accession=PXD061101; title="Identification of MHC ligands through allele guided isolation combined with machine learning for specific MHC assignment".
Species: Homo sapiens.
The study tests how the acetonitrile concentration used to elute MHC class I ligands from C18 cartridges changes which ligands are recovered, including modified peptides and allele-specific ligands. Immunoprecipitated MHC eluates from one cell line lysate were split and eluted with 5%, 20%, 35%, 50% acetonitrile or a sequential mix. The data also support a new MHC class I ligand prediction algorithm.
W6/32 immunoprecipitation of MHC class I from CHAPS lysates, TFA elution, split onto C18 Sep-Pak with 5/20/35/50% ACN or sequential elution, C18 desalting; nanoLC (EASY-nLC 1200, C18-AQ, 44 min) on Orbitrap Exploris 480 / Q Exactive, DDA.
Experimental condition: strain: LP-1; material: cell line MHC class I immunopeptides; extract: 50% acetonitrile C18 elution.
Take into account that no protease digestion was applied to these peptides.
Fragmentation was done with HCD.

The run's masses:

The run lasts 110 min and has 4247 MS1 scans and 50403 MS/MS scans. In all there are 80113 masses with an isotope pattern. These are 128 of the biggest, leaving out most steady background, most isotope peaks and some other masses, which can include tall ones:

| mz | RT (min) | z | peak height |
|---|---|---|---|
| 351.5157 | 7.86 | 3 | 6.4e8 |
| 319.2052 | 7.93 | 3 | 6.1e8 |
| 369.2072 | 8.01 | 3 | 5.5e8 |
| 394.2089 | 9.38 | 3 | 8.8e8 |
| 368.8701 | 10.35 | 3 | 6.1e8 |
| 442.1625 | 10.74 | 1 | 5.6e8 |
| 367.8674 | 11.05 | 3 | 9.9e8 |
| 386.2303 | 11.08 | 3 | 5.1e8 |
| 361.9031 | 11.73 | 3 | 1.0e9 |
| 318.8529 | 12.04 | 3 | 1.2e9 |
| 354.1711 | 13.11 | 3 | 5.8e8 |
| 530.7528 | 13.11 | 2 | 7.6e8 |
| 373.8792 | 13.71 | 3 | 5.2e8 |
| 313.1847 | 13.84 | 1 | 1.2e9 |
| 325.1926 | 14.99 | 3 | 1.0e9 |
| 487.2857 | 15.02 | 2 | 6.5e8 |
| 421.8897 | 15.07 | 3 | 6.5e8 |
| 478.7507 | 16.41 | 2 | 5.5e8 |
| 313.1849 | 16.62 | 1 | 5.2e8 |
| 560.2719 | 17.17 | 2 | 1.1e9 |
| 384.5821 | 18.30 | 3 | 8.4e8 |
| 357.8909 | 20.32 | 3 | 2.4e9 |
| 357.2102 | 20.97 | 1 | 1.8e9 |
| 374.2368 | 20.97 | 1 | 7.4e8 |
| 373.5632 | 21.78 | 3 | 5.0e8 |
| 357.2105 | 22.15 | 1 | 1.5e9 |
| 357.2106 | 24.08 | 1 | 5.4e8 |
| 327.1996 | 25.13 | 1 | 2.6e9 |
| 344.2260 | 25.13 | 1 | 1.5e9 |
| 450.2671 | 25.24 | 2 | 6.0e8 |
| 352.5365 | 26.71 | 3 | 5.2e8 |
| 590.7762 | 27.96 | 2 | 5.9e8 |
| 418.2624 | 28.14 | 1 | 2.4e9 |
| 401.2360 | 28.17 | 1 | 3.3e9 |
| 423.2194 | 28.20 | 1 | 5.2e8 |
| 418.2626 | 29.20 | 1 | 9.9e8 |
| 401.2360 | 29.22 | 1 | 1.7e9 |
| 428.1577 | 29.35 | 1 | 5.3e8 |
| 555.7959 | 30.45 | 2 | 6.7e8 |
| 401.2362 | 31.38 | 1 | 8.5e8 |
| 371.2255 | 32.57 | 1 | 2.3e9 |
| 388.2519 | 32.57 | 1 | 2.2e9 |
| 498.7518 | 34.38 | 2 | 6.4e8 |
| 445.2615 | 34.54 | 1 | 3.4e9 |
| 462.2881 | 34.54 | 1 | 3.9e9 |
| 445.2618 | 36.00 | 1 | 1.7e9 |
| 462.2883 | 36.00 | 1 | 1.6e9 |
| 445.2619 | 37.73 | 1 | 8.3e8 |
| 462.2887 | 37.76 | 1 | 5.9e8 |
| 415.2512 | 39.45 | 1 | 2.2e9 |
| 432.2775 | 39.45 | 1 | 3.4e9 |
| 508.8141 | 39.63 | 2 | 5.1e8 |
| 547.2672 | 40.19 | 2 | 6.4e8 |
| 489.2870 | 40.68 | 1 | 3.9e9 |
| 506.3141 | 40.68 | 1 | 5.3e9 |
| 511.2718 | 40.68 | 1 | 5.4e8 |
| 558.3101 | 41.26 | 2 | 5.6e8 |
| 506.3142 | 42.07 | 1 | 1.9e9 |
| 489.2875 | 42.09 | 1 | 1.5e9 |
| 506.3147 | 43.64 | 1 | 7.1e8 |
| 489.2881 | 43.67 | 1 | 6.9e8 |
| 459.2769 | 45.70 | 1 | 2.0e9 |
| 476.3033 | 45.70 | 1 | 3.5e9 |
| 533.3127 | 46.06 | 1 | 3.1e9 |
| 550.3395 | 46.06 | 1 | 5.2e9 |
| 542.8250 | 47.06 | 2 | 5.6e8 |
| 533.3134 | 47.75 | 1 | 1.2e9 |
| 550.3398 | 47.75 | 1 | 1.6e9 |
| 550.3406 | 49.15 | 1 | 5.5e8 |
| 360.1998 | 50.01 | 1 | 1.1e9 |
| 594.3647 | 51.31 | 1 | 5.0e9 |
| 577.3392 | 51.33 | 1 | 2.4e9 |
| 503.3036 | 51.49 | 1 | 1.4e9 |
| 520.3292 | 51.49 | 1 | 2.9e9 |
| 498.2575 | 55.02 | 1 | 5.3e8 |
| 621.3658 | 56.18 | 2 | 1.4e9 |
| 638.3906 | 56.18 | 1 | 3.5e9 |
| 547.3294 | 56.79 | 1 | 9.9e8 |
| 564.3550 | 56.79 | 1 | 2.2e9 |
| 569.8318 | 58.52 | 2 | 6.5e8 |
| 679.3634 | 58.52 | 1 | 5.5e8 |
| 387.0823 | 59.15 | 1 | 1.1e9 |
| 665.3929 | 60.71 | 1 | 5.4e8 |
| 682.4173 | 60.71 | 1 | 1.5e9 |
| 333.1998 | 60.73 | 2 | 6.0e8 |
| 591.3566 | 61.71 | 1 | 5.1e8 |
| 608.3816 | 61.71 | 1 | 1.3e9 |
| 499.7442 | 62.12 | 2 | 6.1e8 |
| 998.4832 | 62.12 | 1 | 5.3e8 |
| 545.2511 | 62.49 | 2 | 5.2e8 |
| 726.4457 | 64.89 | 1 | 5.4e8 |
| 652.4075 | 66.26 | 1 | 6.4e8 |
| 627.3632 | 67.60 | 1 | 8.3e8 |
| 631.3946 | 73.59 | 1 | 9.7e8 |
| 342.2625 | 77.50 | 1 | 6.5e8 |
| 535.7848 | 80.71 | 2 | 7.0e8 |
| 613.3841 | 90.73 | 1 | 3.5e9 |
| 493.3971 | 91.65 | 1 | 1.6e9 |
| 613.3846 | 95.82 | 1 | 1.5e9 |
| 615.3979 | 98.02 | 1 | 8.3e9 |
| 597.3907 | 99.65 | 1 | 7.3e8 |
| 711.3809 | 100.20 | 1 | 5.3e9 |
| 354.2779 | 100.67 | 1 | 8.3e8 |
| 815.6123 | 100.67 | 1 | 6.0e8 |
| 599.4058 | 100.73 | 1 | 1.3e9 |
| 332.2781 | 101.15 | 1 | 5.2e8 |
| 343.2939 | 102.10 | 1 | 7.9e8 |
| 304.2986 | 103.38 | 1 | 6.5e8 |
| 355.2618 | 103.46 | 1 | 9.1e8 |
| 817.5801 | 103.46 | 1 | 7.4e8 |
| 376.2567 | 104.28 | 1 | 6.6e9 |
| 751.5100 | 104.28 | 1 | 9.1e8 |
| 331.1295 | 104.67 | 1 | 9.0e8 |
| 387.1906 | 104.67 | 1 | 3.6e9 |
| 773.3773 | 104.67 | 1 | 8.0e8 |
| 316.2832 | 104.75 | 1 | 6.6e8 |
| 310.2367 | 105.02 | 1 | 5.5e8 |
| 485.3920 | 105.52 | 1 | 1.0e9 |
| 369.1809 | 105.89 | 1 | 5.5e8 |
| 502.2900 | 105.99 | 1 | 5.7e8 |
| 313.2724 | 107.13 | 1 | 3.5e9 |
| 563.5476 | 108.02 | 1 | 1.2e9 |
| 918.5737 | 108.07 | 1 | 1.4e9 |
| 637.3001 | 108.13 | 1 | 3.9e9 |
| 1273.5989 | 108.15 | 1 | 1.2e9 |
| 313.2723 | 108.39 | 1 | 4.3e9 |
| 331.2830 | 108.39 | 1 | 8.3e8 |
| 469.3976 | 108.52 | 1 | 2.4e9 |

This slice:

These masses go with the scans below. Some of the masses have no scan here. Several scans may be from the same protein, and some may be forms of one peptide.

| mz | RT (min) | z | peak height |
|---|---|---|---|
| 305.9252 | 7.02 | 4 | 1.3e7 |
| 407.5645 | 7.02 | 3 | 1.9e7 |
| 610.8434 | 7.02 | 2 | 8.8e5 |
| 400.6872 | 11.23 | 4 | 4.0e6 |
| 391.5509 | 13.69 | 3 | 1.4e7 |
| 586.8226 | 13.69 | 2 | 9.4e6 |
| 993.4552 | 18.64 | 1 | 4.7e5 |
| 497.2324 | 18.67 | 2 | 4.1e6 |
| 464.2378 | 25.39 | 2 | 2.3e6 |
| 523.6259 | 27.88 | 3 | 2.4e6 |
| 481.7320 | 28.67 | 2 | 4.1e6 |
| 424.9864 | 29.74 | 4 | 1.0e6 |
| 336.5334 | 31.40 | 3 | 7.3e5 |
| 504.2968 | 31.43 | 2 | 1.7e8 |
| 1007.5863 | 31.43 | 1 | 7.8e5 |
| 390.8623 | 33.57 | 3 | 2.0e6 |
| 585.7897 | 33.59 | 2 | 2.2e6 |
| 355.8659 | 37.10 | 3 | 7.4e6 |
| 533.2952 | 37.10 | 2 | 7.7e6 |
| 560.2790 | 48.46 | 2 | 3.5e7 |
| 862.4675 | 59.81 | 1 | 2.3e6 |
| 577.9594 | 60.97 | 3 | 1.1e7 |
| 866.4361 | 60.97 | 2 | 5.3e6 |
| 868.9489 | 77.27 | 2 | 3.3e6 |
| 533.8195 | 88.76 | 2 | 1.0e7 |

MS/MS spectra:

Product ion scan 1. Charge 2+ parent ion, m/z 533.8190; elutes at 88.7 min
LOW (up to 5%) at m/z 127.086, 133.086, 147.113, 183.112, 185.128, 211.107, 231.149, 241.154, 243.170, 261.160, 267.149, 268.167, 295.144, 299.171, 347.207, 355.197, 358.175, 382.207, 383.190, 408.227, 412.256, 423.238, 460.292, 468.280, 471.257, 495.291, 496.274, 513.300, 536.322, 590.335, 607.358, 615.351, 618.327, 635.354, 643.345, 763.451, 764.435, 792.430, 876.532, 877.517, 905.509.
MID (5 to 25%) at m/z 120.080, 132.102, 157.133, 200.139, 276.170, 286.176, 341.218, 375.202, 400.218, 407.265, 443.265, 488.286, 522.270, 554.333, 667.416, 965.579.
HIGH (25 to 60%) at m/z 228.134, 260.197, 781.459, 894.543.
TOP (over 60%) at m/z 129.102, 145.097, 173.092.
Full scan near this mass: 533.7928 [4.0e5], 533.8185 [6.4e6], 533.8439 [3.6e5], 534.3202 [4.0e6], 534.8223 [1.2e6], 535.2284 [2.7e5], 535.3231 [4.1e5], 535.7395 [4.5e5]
Candidate peptides:
1. TALNLFFKL (confidence 0.99)
Ion assignments:
145.097 → a2
173.092 → b2
894.543 → y7
260.197 → y2
781.459 → y6
228.134 → int. LN
276.170 → int. FK
407.265 → y3
554.333 → y4
375.202 → int. NLF
120.080 → imm(F)
667.416 → y5
341.218 → int. LNL
286.176 → b3
965.579 → y8
132.102 → y1
400.218 → b4
157.133 → int. AL-CO
488.286 → int. LNLF
200.139 → int. LN-CO
522.270 → int. NLFF
764.435 → y6-NH3
261.160 → int. LF
299.171 → int. ALN
513.300 → b5
423.238 → int. FFK
185.128 → int. AL
243.170 → y2-NH3
295.144 → int. FF
382.207 → b4-H2O
496.274 → b5-NH3
267.149 → int. FF-CO
383.190 → b4-NH3
408.227 → int. LFF
877.517 → y7-NH3
268.167 → b3-H2O
412.256 → int. ALNL
536.322 → y4-H2O
495.291 → b5-H2O
643.345 → b6-NH3

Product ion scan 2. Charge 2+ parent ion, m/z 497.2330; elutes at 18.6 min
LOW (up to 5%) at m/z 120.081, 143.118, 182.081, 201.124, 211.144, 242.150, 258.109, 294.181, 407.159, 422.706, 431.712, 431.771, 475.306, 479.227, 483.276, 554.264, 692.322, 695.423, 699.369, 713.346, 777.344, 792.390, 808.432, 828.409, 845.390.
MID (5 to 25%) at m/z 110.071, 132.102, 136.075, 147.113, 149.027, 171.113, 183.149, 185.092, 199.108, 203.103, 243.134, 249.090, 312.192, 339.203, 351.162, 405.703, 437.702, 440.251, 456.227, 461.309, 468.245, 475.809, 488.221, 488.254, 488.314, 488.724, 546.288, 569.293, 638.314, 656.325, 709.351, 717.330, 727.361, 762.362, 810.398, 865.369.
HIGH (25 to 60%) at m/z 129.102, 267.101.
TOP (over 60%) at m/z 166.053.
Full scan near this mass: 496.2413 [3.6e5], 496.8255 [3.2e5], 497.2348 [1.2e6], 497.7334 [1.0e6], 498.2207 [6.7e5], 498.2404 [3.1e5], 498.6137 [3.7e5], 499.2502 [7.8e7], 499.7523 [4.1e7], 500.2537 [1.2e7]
Candidate peptides:
1. TPLQESATM(+15.99) (confidence 0.99)
Ion assignments:
166.053 → y1
267.101 → y2
709.351 → b7-H2O
171.113 → a2
810.398 → b8-H2O
339.203 → int. PLQ
569.293 → b5
199.108 → b2
249.090 → y2-H2O
440.251 → b4
727.361 → b7
203.103 → y2-CH4SO
468.245 → int. PLQE
656.325 → b6
183.149 → int. PL-CO
312.192 → b3
488.221 → prec-H2O++
638.314 → b6-H2O
242.150 → int. LQ
828.409 → b8
211.144 → int. PL
699.369 → a7
294.181 → b3-H2O
777.344 → y7-H2O
258.109 → int. QE
407.159 → y4-H2O

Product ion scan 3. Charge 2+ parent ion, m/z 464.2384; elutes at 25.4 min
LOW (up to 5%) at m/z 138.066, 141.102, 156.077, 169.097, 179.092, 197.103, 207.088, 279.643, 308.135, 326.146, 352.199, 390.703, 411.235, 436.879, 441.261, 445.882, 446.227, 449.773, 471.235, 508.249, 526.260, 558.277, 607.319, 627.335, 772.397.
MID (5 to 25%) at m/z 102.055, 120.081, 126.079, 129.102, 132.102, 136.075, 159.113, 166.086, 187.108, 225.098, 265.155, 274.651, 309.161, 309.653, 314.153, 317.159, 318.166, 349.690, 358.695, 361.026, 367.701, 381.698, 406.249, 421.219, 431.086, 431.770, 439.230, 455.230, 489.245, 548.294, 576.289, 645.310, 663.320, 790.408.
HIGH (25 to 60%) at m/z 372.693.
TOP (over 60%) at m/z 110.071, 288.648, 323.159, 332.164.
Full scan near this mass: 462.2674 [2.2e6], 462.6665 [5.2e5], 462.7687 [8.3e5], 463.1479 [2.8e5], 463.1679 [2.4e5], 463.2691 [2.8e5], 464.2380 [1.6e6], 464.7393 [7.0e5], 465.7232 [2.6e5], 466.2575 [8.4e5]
Candidate peptides:
1. HSTLHSVF (confidence 0.99)
Ion assignments:
323.159 → b6-H2O++
110.071 → imm(H)
332.164 → b6++
288.648 → b5++
372.693 → b7-H2O++
439.230 → b4
159.113 → int. SV-CO
381.698 → b7++
166.086 → y1
187.108 → int. SV
225.098 → b2
120.081 → imm(F)
645.310 → b6-H2O
455.230 → prec-H2O++
576.289 → b5
663.320 → b6
265.155 → y2
421.219 → b4-H2O
548.294 → a5
790.408 → y7
489.245 → y4
279.643 → b5-H2O++
411.235 → a4
772.397 → y7-H2O
207.088 → b2-H2O
197.103 → a2
558.277 → b5-H2O
326.146 → b3
471.235 → y4-H2O
308.135 → b3-H2O
169.097 → int. SV-H2O
352.199 → int. TLH

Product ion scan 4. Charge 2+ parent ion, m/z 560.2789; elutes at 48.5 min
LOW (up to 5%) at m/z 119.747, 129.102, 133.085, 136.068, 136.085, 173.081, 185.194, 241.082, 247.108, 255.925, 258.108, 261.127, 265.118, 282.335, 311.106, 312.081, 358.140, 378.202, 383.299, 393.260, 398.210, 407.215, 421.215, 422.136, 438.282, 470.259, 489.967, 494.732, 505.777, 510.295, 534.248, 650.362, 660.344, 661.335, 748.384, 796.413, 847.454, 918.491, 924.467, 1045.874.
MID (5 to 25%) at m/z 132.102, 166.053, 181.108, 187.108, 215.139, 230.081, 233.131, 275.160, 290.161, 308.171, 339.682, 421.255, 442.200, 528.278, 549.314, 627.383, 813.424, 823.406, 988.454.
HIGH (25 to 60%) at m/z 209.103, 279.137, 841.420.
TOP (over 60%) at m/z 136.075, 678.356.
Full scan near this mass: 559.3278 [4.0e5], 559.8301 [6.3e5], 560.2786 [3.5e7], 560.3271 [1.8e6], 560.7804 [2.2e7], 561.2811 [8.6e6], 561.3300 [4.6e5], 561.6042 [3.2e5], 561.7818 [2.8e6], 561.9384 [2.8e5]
Candidate peptides:
1. HAVIQEYM(+15.99)L (confidence 0.99)
Ion assignments:
136.075 → imm(Y)
678.356 → b6
841.420 → b7
279.137 → y2
209.103 → b2
549.314 → b5
215.139 → y2-CH4SO
421.255 → b4
528.278 → prec-CH4SO++
308.171 → b3
339.682 → b6++
813.424 → a7
132.102 → y1
275.160 → b5++
181.108 → a2
290.161 → b3-H2O
988.454 → b8
823.406 → b7-H2O
442.200 → y3
311.106 → int. YM(+15.99)
261.127 → y2-H2O
258.108 → int. QE
378.202 → y3-CH4SO
650.362 → a6
421.215 → b7++
661.335 → b6-NH3
748.384 → y6-CH4SO
847.454 → y7-CH4SO
393.260 → a4
494.732 → b8++
660.344 → b6-H2O
918.491 → y8-CH4SO
470.259 → int. VIQE

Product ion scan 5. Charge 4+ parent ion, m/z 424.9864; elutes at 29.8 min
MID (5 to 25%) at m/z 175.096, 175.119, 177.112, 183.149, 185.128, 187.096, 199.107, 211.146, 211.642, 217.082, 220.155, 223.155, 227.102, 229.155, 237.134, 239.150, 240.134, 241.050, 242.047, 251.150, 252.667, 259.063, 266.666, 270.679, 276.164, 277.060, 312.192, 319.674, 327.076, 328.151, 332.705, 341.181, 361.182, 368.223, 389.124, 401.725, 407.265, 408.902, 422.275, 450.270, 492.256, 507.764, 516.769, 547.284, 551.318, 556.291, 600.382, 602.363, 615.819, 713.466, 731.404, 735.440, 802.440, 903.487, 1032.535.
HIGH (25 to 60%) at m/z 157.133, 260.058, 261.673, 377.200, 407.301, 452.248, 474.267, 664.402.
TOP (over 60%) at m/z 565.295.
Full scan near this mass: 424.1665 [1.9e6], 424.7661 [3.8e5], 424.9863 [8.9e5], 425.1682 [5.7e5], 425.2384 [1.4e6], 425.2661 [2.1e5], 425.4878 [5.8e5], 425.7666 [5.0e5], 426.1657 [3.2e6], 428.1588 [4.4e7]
Candidate peptides:
1. QKPITPETAEKLARD (confidence 0.99)
Ion assignments:
565.295 → y10++
377.200 → y10+++
474.267 → y4
157.133 → int. LA-CO
452.248 → y8++
903.487 → y8
227.102 → int. PE
185.128 → int. LA
450.270 → b4-NH3
240.134 → b2-NH3
516.769 → y9++
551.318 → b5-NH3
199.107 → int. TP
361.182 → y3
802.440 → y7
731.404 → y6
556.291 → y10-H2O++
507.764 → y9-H2O++
602.363 → y5
1032.535 → y9
615.819 → y11++
312.192 → int. PIT
276.164 → b5-NH3++
239.150 → b2-H2O
328.151 → int. TPE
401.725 → y7++

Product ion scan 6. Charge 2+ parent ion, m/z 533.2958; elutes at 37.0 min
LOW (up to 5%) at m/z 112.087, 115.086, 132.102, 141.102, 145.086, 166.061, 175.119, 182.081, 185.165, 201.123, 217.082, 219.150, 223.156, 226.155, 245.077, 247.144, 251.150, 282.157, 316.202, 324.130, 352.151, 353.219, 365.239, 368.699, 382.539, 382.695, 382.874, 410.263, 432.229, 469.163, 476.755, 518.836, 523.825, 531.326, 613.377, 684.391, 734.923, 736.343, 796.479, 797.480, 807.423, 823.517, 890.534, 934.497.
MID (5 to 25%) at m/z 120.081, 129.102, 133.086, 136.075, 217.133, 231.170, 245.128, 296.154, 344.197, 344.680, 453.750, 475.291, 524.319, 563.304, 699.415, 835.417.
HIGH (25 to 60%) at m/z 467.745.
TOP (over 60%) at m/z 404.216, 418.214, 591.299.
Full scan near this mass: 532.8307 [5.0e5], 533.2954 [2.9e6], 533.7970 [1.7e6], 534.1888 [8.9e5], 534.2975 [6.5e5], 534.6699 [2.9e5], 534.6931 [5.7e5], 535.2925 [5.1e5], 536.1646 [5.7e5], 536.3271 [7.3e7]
Candidate peptides:
1. APREHPFVL (confidence 0.98)
Ion assignments:
591.299 → b5
418.214 → b7++
467.745 → b8++
245.128 → int. PF
344.680 → b6++
217.133 → int. PF-CO
344.197 → int. PFV
563.304 → a5
475.291 → y4
835.417 → b7
231.170 → y2
296.154 → b5++
120.081 → imm(F)
132.102 → y1
807.423 → a7
247.144 → int. FV
112.087 → imm(R-NH3)
934.497 → b8
141.102 → a2
219.150 → int. FV-CO

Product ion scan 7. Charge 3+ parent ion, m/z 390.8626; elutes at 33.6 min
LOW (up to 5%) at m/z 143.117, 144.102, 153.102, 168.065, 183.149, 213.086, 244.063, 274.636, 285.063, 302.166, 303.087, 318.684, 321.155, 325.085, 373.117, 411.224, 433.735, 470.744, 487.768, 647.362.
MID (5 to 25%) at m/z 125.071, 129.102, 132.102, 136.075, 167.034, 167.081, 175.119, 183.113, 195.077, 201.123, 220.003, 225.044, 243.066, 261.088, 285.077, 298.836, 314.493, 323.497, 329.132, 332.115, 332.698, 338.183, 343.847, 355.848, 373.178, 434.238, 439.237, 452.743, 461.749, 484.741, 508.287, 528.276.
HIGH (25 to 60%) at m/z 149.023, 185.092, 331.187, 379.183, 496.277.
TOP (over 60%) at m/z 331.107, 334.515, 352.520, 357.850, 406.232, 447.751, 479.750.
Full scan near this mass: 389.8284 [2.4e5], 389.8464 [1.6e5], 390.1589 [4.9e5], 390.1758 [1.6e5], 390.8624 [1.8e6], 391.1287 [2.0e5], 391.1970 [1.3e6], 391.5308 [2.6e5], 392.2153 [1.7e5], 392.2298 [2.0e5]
Candidate peptides:
1. DPM(+15.99)FRGIYR (confidence 0.99)
Ion assignments:
406.232 → y6++
447.751 → y7-CH4SO++
352.520 → y8+++
479.750 → y7++
496.277 → y8-CH4SO++
185.092 → a2
528.276 → y8++
338.183 → y2
136.075 → imm(Y)
175.119 → y1
508.287 → y4
332.698 → y5++
434.238 → y3-NH3
195.077 → b2-H2O
213.086 → b2
321.155 → y2-NH3
647.362 → y5-NH3

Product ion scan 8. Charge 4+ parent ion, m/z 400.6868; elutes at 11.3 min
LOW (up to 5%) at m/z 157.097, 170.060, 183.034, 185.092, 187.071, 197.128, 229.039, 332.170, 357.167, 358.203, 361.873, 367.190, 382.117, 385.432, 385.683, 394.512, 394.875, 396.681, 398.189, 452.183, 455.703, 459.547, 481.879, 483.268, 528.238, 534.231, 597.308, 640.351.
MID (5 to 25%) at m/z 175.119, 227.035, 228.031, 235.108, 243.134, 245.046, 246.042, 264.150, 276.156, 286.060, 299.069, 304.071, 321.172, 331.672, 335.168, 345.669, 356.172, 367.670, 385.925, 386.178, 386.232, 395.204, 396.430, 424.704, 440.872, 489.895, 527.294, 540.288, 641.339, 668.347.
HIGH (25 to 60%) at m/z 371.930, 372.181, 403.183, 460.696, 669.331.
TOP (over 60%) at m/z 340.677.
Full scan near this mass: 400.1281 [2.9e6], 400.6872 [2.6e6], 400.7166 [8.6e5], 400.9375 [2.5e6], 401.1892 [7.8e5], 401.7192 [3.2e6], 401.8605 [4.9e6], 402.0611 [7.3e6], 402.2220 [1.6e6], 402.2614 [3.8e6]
Candidate peptides:
1. DFRDRDDERGYR (confidence 0.99)
Ion assignments:
340.677 → y5++
371.930 → y11++++
460.696 → b7++
372.181 → y11++++ isotope
403.183 → b6++
331.672 → y5-H2O++
175.119 → y1
276.156 → y4++
395.204 → y3
235.108 → a2
356.172 → y8+++
396.430 → prec-NH3++++
345.669 → b5++
398.189 → y6++
455.703 → y7++
396.681 → prec-NH3++++ isotope
534.231 → b4
394.512 → y9+++
452.183 → b7-NH3++

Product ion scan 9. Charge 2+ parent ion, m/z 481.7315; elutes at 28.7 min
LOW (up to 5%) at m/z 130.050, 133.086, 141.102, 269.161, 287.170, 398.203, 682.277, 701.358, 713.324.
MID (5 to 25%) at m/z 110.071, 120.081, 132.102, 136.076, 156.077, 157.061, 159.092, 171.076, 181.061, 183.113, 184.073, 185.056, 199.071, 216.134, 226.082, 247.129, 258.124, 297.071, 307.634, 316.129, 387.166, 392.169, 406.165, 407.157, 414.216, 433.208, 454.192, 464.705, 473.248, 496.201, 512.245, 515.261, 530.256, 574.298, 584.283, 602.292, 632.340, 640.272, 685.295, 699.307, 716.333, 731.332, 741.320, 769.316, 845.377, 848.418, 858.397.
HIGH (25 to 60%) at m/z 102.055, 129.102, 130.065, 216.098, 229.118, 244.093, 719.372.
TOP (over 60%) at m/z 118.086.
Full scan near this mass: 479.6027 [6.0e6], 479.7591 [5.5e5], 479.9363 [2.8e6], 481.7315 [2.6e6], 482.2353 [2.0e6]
Candidate peptides:
1. NESKAWEV (confidence 0.99)
Ion assignments:
118.086 → y1
216.098 → a2
102.055 → imm(E)
229.118 → y2-H2O
719.372 → y6
244.093 → b2
226.082 → b2-H2O
159.092 → imm(W)
216.134 → int. SK
258.124 → int. AW
716.333 → b6
632.340 → y5
387.166 → int. AWE
845.377 → b7
473.248 → int. SKAW
247.129 → y2
530.256 → b5
512.245 → b5-H2O
316.129 → int. WE
848.418 → y7
515.261 → int. KAWE
699.307 → b6-NH3
433.208 → y3
269.161 → int. SKA-H2O
701.358 → y6-H2O
287.170 → int. SKA

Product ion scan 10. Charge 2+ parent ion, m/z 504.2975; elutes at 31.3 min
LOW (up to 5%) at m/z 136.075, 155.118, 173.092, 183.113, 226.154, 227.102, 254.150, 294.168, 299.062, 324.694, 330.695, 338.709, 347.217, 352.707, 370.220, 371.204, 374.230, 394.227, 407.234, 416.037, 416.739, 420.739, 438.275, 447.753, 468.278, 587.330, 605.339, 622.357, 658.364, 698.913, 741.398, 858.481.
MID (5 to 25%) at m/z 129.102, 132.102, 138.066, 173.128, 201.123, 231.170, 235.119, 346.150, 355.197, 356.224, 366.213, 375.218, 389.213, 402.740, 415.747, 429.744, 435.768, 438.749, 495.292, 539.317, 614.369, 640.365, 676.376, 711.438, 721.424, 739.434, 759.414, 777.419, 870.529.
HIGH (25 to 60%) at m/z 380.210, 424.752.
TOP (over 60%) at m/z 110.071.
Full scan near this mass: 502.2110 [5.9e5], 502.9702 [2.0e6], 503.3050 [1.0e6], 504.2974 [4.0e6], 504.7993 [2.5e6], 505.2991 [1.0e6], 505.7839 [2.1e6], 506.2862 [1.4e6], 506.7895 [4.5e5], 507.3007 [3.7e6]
Candidate peptides:
1. HPEKLATVL (confidence 0.99)
Ion assignments:
110.071 → imm(H)
380.210 → b7-H2O++
429.744 → b8-H2O++
231.170 → y2
870.529 → y8
235.119 → b2
132.102 → y1
676.376 → b6
173.128 → int. TV-CO
435.768 → y8++
201.123 → int. TV
495.292 → prec-H2O++
759.414 → b7-H2O
438.749 → b8++
640.365 → int. PEKLAT
777.419 → b7
346.150 → b3-H2O
355.197 → int. PEK
389.213 → b7++
539.317 → int. PEKLA
658.364 → b6-H2O
605.339 → b5
183.113 → int. TV-H2O
468.278 → int. PEKL
294.168 → b5-H2O++
173.092 → int. AT
587.330 → b5-H2O
858.481 → b8-H2O
227.102 → int. PE

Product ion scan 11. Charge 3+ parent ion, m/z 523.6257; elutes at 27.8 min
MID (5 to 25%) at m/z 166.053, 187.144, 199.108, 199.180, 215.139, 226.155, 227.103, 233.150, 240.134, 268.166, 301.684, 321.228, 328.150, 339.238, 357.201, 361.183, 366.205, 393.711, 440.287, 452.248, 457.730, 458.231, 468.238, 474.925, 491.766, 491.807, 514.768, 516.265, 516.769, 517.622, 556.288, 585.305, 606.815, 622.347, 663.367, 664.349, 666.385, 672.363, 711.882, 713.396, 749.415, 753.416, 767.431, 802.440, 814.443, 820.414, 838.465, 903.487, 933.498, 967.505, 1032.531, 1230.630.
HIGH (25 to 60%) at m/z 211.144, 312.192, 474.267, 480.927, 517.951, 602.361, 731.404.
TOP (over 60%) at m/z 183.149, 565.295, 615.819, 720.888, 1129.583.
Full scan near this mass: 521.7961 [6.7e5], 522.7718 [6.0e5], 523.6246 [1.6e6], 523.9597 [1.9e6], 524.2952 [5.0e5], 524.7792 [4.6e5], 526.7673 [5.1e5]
Compared with scan 5, this peptide measures about 128.06 Da lighter. The peaks in common include scan 5's y6, y7, y8, y8++, y9, y9++, y10++ and y11++.
Candidate peptides:
1. KPITPETAEKLARD (confidence 0.99)
Ion assignments:
565.295 → y10++
615.819 → y11++
720.888 → y13++
1129.583 → y10
183.149 → int. PI-CO
517.951 → prec-NH3+++
211.144 → int. PI
474.267 → y4
480.927 → y13+++
312.192 → int. PIT
602.361 → y5
731.404 → y6
672.363 → y12++
1230.630 → y11
517.622 → prec-H2O+++
802.440 → y7
903.487 → y8
452.248 → y8++
666.385 → b6
361.183 → y3
711.882 → y13-H2O++
440.287 → b4
301.684 → y5++
215.139 → int. IT
606.815 → y11-H2O++
226.155 → b2
967.505 → b9
838.465 → b8
321.228 → b3-H2O
556.288 → y10-H2O++
199.108 → int. TP
1032.531 → y9
227.103 → int. PE
357.201 → y6-H2O++
339.238 → b3
767.431 → b7
749.415 → b7-H2O
328.150 → int. TPE
187.144 → int. IT-CO
516.769 → y9++
366.205 → y6++
713.396 → y6-H2O

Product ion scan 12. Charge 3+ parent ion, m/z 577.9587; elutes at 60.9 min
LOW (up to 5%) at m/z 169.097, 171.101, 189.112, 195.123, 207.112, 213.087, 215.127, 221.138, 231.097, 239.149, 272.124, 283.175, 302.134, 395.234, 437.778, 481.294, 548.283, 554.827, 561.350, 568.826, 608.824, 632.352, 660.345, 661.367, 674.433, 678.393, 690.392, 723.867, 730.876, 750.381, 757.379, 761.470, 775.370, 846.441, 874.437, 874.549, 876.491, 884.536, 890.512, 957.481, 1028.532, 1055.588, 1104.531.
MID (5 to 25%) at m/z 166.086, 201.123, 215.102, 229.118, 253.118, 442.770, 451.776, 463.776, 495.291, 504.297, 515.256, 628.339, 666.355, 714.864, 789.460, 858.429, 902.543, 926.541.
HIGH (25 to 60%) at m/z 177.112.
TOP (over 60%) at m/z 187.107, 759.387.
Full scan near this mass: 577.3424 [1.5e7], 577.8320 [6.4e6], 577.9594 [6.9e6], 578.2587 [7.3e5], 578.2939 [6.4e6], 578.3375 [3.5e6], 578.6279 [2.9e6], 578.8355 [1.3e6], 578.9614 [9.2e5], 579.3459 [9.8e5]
Candidate peptides:
1. DVGEFRAVTELGRPDA (confidence 0.99)
Ion assignments:
759.387 → y14++
187.107 → a2
666.355 → y12++
215.102 → b2
515.256 → y5
201.123 → int. VT
628.339 → y6
858.429 → y8
750.381 → y14-H2O++
730.876 → y13++
757.379 → y7
1104.531 → b10
874.437 → b8
302.134 → y3
272.124 → b3
231.097 → int. TE
775.370 → b7
1028.532 → y10
957.481 → b9-H2O
213.087 → int. PD
846.441 → a8

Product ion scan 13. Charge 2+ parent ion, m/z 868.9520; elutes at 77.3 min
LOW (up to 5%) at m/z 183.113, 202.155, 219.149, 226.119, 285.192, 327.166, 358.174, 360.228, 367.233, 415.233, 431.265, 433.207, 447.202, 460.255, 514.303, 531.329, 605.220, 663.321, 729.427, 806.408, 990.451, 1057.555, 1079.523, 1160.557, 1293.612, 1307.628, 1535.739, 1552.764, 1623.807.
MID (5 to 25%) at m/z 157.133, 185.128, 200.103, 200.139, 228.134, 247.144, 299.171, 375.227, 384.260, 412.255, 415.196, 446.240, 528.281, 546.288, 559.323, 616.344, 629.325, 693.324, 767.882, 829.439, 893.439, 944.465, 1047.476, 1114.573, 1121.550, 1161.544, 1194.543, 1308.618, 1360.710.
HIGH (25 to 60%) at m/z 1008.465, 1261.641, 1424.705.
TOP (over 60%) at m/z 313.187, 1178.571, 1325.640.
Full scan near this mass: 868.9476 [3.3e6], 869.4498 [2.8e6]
Candidate peptides:
1. IAQVFGLDSIM(+15.99)GNKDL (confidence 0.90)
Ion assignments:
313.187 → b3
1325.640 → y12
1178.571 → y11
1424.705 → y13
1261.641 → y12-CH4SO
1008.465 → y9
693.324 → y6
412.255 → b4
1114.573 → y11-CH4SO
185.128 → b2
893.439 → y8
200.103 → int. AQ
200.139 → int. QV-CO
299.171 → int. AQV
1121.550 → y10
546.288 → y5
228.134 → int. QV
157.133 → a2
384.260 → a4
1360.710 → y13-CH4SO
944.465 → y9-CH4SO
767.882 → y14-H2O++
415.196 → int. GNKD
247.144 → int. VF
446.240 → int. AQVF
375.227 → y3
559.323 → b5
1308.618 → y12-NH3
1161.544 → y11-NH3
829.439 → y8-CH4SO
629.325 → y6-CH4SO
616.344 → b6
528.281 → y5-H2O
1160.557 → y11-H2O
219.149 → int. VF-CO
1307.628 → y12-H2O
806.408 → y7
531.329 → a5
990.451 → y9-H2O
285.192 → a3
1535.739 → y14-NH3
1057.555 → y10-CH4SO
1623.807 → y15
358.174 → int. NKD
433.207 → int. FGLD
729.427 → b7
1552.764 → y14
663.321 → y12++
447.202 → int. M(+15.99)GNK

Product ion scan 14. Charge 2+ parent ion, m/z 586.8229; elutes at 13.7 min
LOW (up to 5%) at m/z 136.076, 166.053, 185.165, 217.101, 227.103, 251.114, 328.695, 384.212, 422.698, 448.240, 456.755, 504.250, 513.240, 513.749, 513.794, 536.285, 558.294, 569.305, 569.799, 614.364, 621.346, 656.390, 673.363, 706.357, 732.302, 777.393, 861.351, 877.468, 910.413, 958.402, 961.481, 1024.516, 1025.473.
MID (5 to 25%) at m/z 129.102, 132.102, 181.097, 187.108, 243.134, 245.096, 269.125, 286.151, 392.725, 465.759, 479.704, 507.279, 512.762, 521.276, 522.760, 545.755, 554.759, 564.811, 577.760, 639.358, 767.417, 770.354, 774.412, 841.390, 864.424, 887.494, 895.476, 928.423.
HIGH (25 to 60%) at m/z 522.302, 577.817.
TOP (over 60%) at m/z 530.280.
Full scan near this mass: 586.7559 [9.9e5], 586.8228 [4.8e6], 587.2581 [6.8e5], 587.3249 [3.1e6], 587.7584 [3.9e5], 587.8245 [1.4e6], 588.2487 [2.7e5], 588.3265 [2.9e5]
Candidate peptides:
1. ERLTRQQEL (confidence 0.99)
Ion assignments:
522.302 → y8++
577.817 → prec-H2O++
521.276 → b8++
887.494 → y7
895.476 → b7-NH3
269.125 → b2-NH3
767.417 → b6-NH3
243.134 → y2-H2O
774.412 → y6
132.102 → y1
392.725 → b6++
286.151 → b2
512.762 → b8-NH3++
639.358 → b5-NH3
456.755 → b7++
448.240 → b7-NH3++
1024.516 → b8-NH3
328.695 → b5++
384.212 → b6-NH3++
656.390 → b5
673.363 → y5

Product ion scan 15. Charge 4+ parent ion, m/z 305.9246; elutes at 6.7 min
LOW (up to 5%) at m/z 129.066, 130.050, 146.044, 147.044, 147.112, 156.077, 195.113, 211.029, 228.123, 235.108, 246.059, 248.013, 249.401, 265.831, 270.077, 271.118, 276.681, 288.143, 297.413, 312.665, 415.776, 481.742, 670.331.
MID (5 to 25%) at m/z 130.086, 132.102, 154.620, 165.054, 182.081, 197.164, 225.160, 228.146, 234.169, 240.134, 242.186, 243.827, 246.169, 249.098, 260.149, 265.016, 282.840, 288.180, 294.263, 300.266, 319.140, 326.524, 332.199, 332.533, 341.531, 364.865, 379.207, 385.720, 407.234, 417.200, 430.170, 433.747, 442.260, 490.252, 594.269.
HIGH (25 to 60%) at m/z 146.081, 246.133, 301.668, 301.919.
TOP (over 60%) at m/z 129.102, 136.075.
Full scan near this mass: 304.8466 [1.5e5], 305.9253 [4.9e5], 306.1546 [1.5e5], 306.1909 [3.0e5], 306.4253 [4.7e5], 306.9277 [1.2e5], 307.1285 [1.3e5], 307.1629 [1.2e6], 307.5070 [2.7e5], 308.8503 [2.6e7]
Candidate peptides:
1. KLKEKFQHY (confidence 0.99)
Ion assignments:
136.075 → imm(Y)
301.668 → prec-NH3++++
301.919 → prec-NH3++++ isotope
182.081 → y1
490.252 → y7++
364.865 → y8+++
319.140 → y2
417.200 → y6-H2O++
430.170 → y3-NH3
242.186 → b2
594.269 → y4
225.160 → b2-NH3
481.742 → y7-NH3++

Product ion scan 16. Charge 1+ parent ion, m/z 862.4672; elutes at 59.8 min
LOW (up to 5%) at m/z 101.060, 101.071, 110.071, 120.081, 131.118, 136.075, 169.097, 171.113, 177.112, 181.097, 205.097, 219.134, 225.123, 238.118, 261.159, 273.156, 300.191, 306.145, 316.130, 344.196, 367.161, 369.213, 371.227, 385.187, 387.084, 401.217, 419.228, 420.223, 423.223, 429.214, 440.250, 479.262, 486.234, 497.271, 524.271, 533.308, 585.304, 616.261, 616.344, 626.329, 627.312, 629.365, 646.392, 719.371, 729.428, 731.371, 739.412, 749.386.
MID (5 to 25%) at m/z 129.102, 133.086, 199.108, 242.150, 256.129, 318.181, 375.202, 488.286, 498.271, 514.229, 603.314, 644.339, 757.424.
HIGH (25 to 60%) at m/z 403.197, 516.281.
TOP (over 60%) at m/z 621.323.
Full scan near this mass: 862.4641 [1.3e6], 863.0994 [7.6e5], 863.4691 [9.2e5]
Candidate peptides:
1. LQPTGFLS (confidence 0.99)
Ion assignments:
621.323 → y6
516.281 → int. PTGFL
403.197 → int. PTGF
242.150 → b2
644.339 → b6
603.314 → y6-H2O
256.129 → int. PTG
757.424 → b7
318.181 → int. GFL
199.108 → int. PT
238.118 → int. PTG-H2O
306.145 → int. TGF
627.312 → b6-NH3
419.228 → int. TGFL
219.134 → y2
626.329 → b6-H2O
497.271 → b5
171.113 → int. PT-CO
739.412 → b7-H2O
524.271 → y5
120.081 → imm(F)
616.344 → a6
731.371 → y7-H2O
729.428 → a7
423.223 → y4
440.250 → b4
181.097 → int. PT-H2O
205.097 → int. GF
479.262 → b5-H2O
261.159 → int. FL
101.071 → imm(Q)
749.386 → y7

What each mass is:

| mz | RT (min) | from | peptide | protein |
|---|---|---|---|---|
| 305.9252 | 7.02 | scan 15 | KLKEKFQHY | DCAF13 |
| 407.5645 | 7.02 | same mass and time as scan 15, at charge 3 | KLKEKFQHY | DCAF13 |
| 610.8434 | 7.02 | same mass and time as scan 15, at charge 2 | KLKEKFQHY | DCAF13 |
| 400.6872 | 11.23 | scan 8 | DFRDRDDERGYR | GIGYF2 |
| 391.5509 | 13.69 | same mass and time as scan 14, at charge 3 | ERLTRQQEL | GIGYF2 |
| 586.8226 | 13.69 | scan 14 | ERLTRQQEL | GIGYF2 |
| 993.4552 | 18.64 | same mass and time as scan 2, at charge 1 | TPLQESATM(+15.99) | RECQL5 |
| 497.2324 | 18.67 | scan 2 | TPLQESATM(+15.99) | RECQL5 |
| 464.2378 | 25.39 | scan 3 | HSTLHSVF | GIGYF2 |
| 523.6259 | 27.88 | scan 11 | KPITPETAEKLARD | CDC42 |
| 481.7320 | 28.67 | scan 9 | NESKAWEV | COPA |
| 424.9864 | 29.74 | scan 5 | QKPITPETAEKLARD | CDC42 |
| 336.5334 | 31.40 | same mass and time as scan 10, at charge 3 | HPEKLATVL | DCAF13 |
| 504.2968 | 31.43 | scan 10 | HPEKLATVL | DCAF13 |
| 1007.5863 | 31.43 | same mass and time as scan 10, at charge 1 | HPEKLATVL | DCAF13 |
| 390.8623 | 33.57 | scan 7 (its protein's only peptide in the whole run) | DPM(+15.99)FRGIYR | TATDN1 (rests on one peptide) |
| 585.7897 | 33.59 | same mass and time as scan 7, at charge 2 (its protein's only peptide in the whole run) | DPM(+15.99)FRGIYR | TATDN1 (rests on one peptide) |
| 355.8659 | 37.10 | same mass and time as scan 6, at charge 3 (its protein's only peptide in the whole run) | APREHPFVL | GTF2F2 (rests on one peptide) |
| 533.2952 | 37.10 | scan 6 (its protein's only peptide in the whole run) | APREHPFVL | GTF2F2 (rests on one peptide) |
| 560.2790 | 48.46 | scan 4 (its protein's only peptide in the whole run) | HAVIQEYM(+15.99)L | TRAM1 (rests on one peptide) |
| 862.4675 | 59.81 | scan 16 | LQPTGFLS | HLA-DRB1 (or a close relative) |
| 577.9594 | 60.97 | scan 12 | DVGEFRAVTELGRPDA | HLA-DRB1 |
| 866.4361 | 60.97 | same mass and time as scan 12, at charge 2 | DVGEFRAVTELGRPDA | HLA-DRB1 |
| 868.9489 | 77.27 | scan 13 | IAQVFGLDSIM(+15.99)GNKDL | SLC2A1 |
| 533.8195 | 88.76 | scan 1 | TALNLFFKL | COPA |

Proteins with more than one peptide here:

- Scans 1 and 9: 2 peptides of Coatomer subunit alpha (COPA, P53621). These scans cover residues 235-242 and 1107-1115 of its 1224 residues.
- Scans 3, 8 and 14: 3 peptides of GRB10-interacting GYF protein 2 (GIGYF2, Q6Y7W6). These scans cover residues 258-269, 608-616 and 1236-1243 of its 1299 residues.
- Scans 5 and 11: 2 peptides of Cell division control protein 42 homolog (CDC42, P60953). These scans cover residues 134-148 of its 191 residues.
- Scans 10 and 15: 2 peptides of DDB1- and CUL4-associated factor 13 (DCAF13, Q9NV06). These scans cover residues 75-83 and 376-384 of its 445 residues.
- Scans 12 and 16: 2 peptides of HLA class II histocompatibility antigen, DRB1 beta chain (HLA-DRB1, P01911). These scans cover residues 72-87 and 259-266 of its 266 residues. 1 of the peptides could also come from a close relative.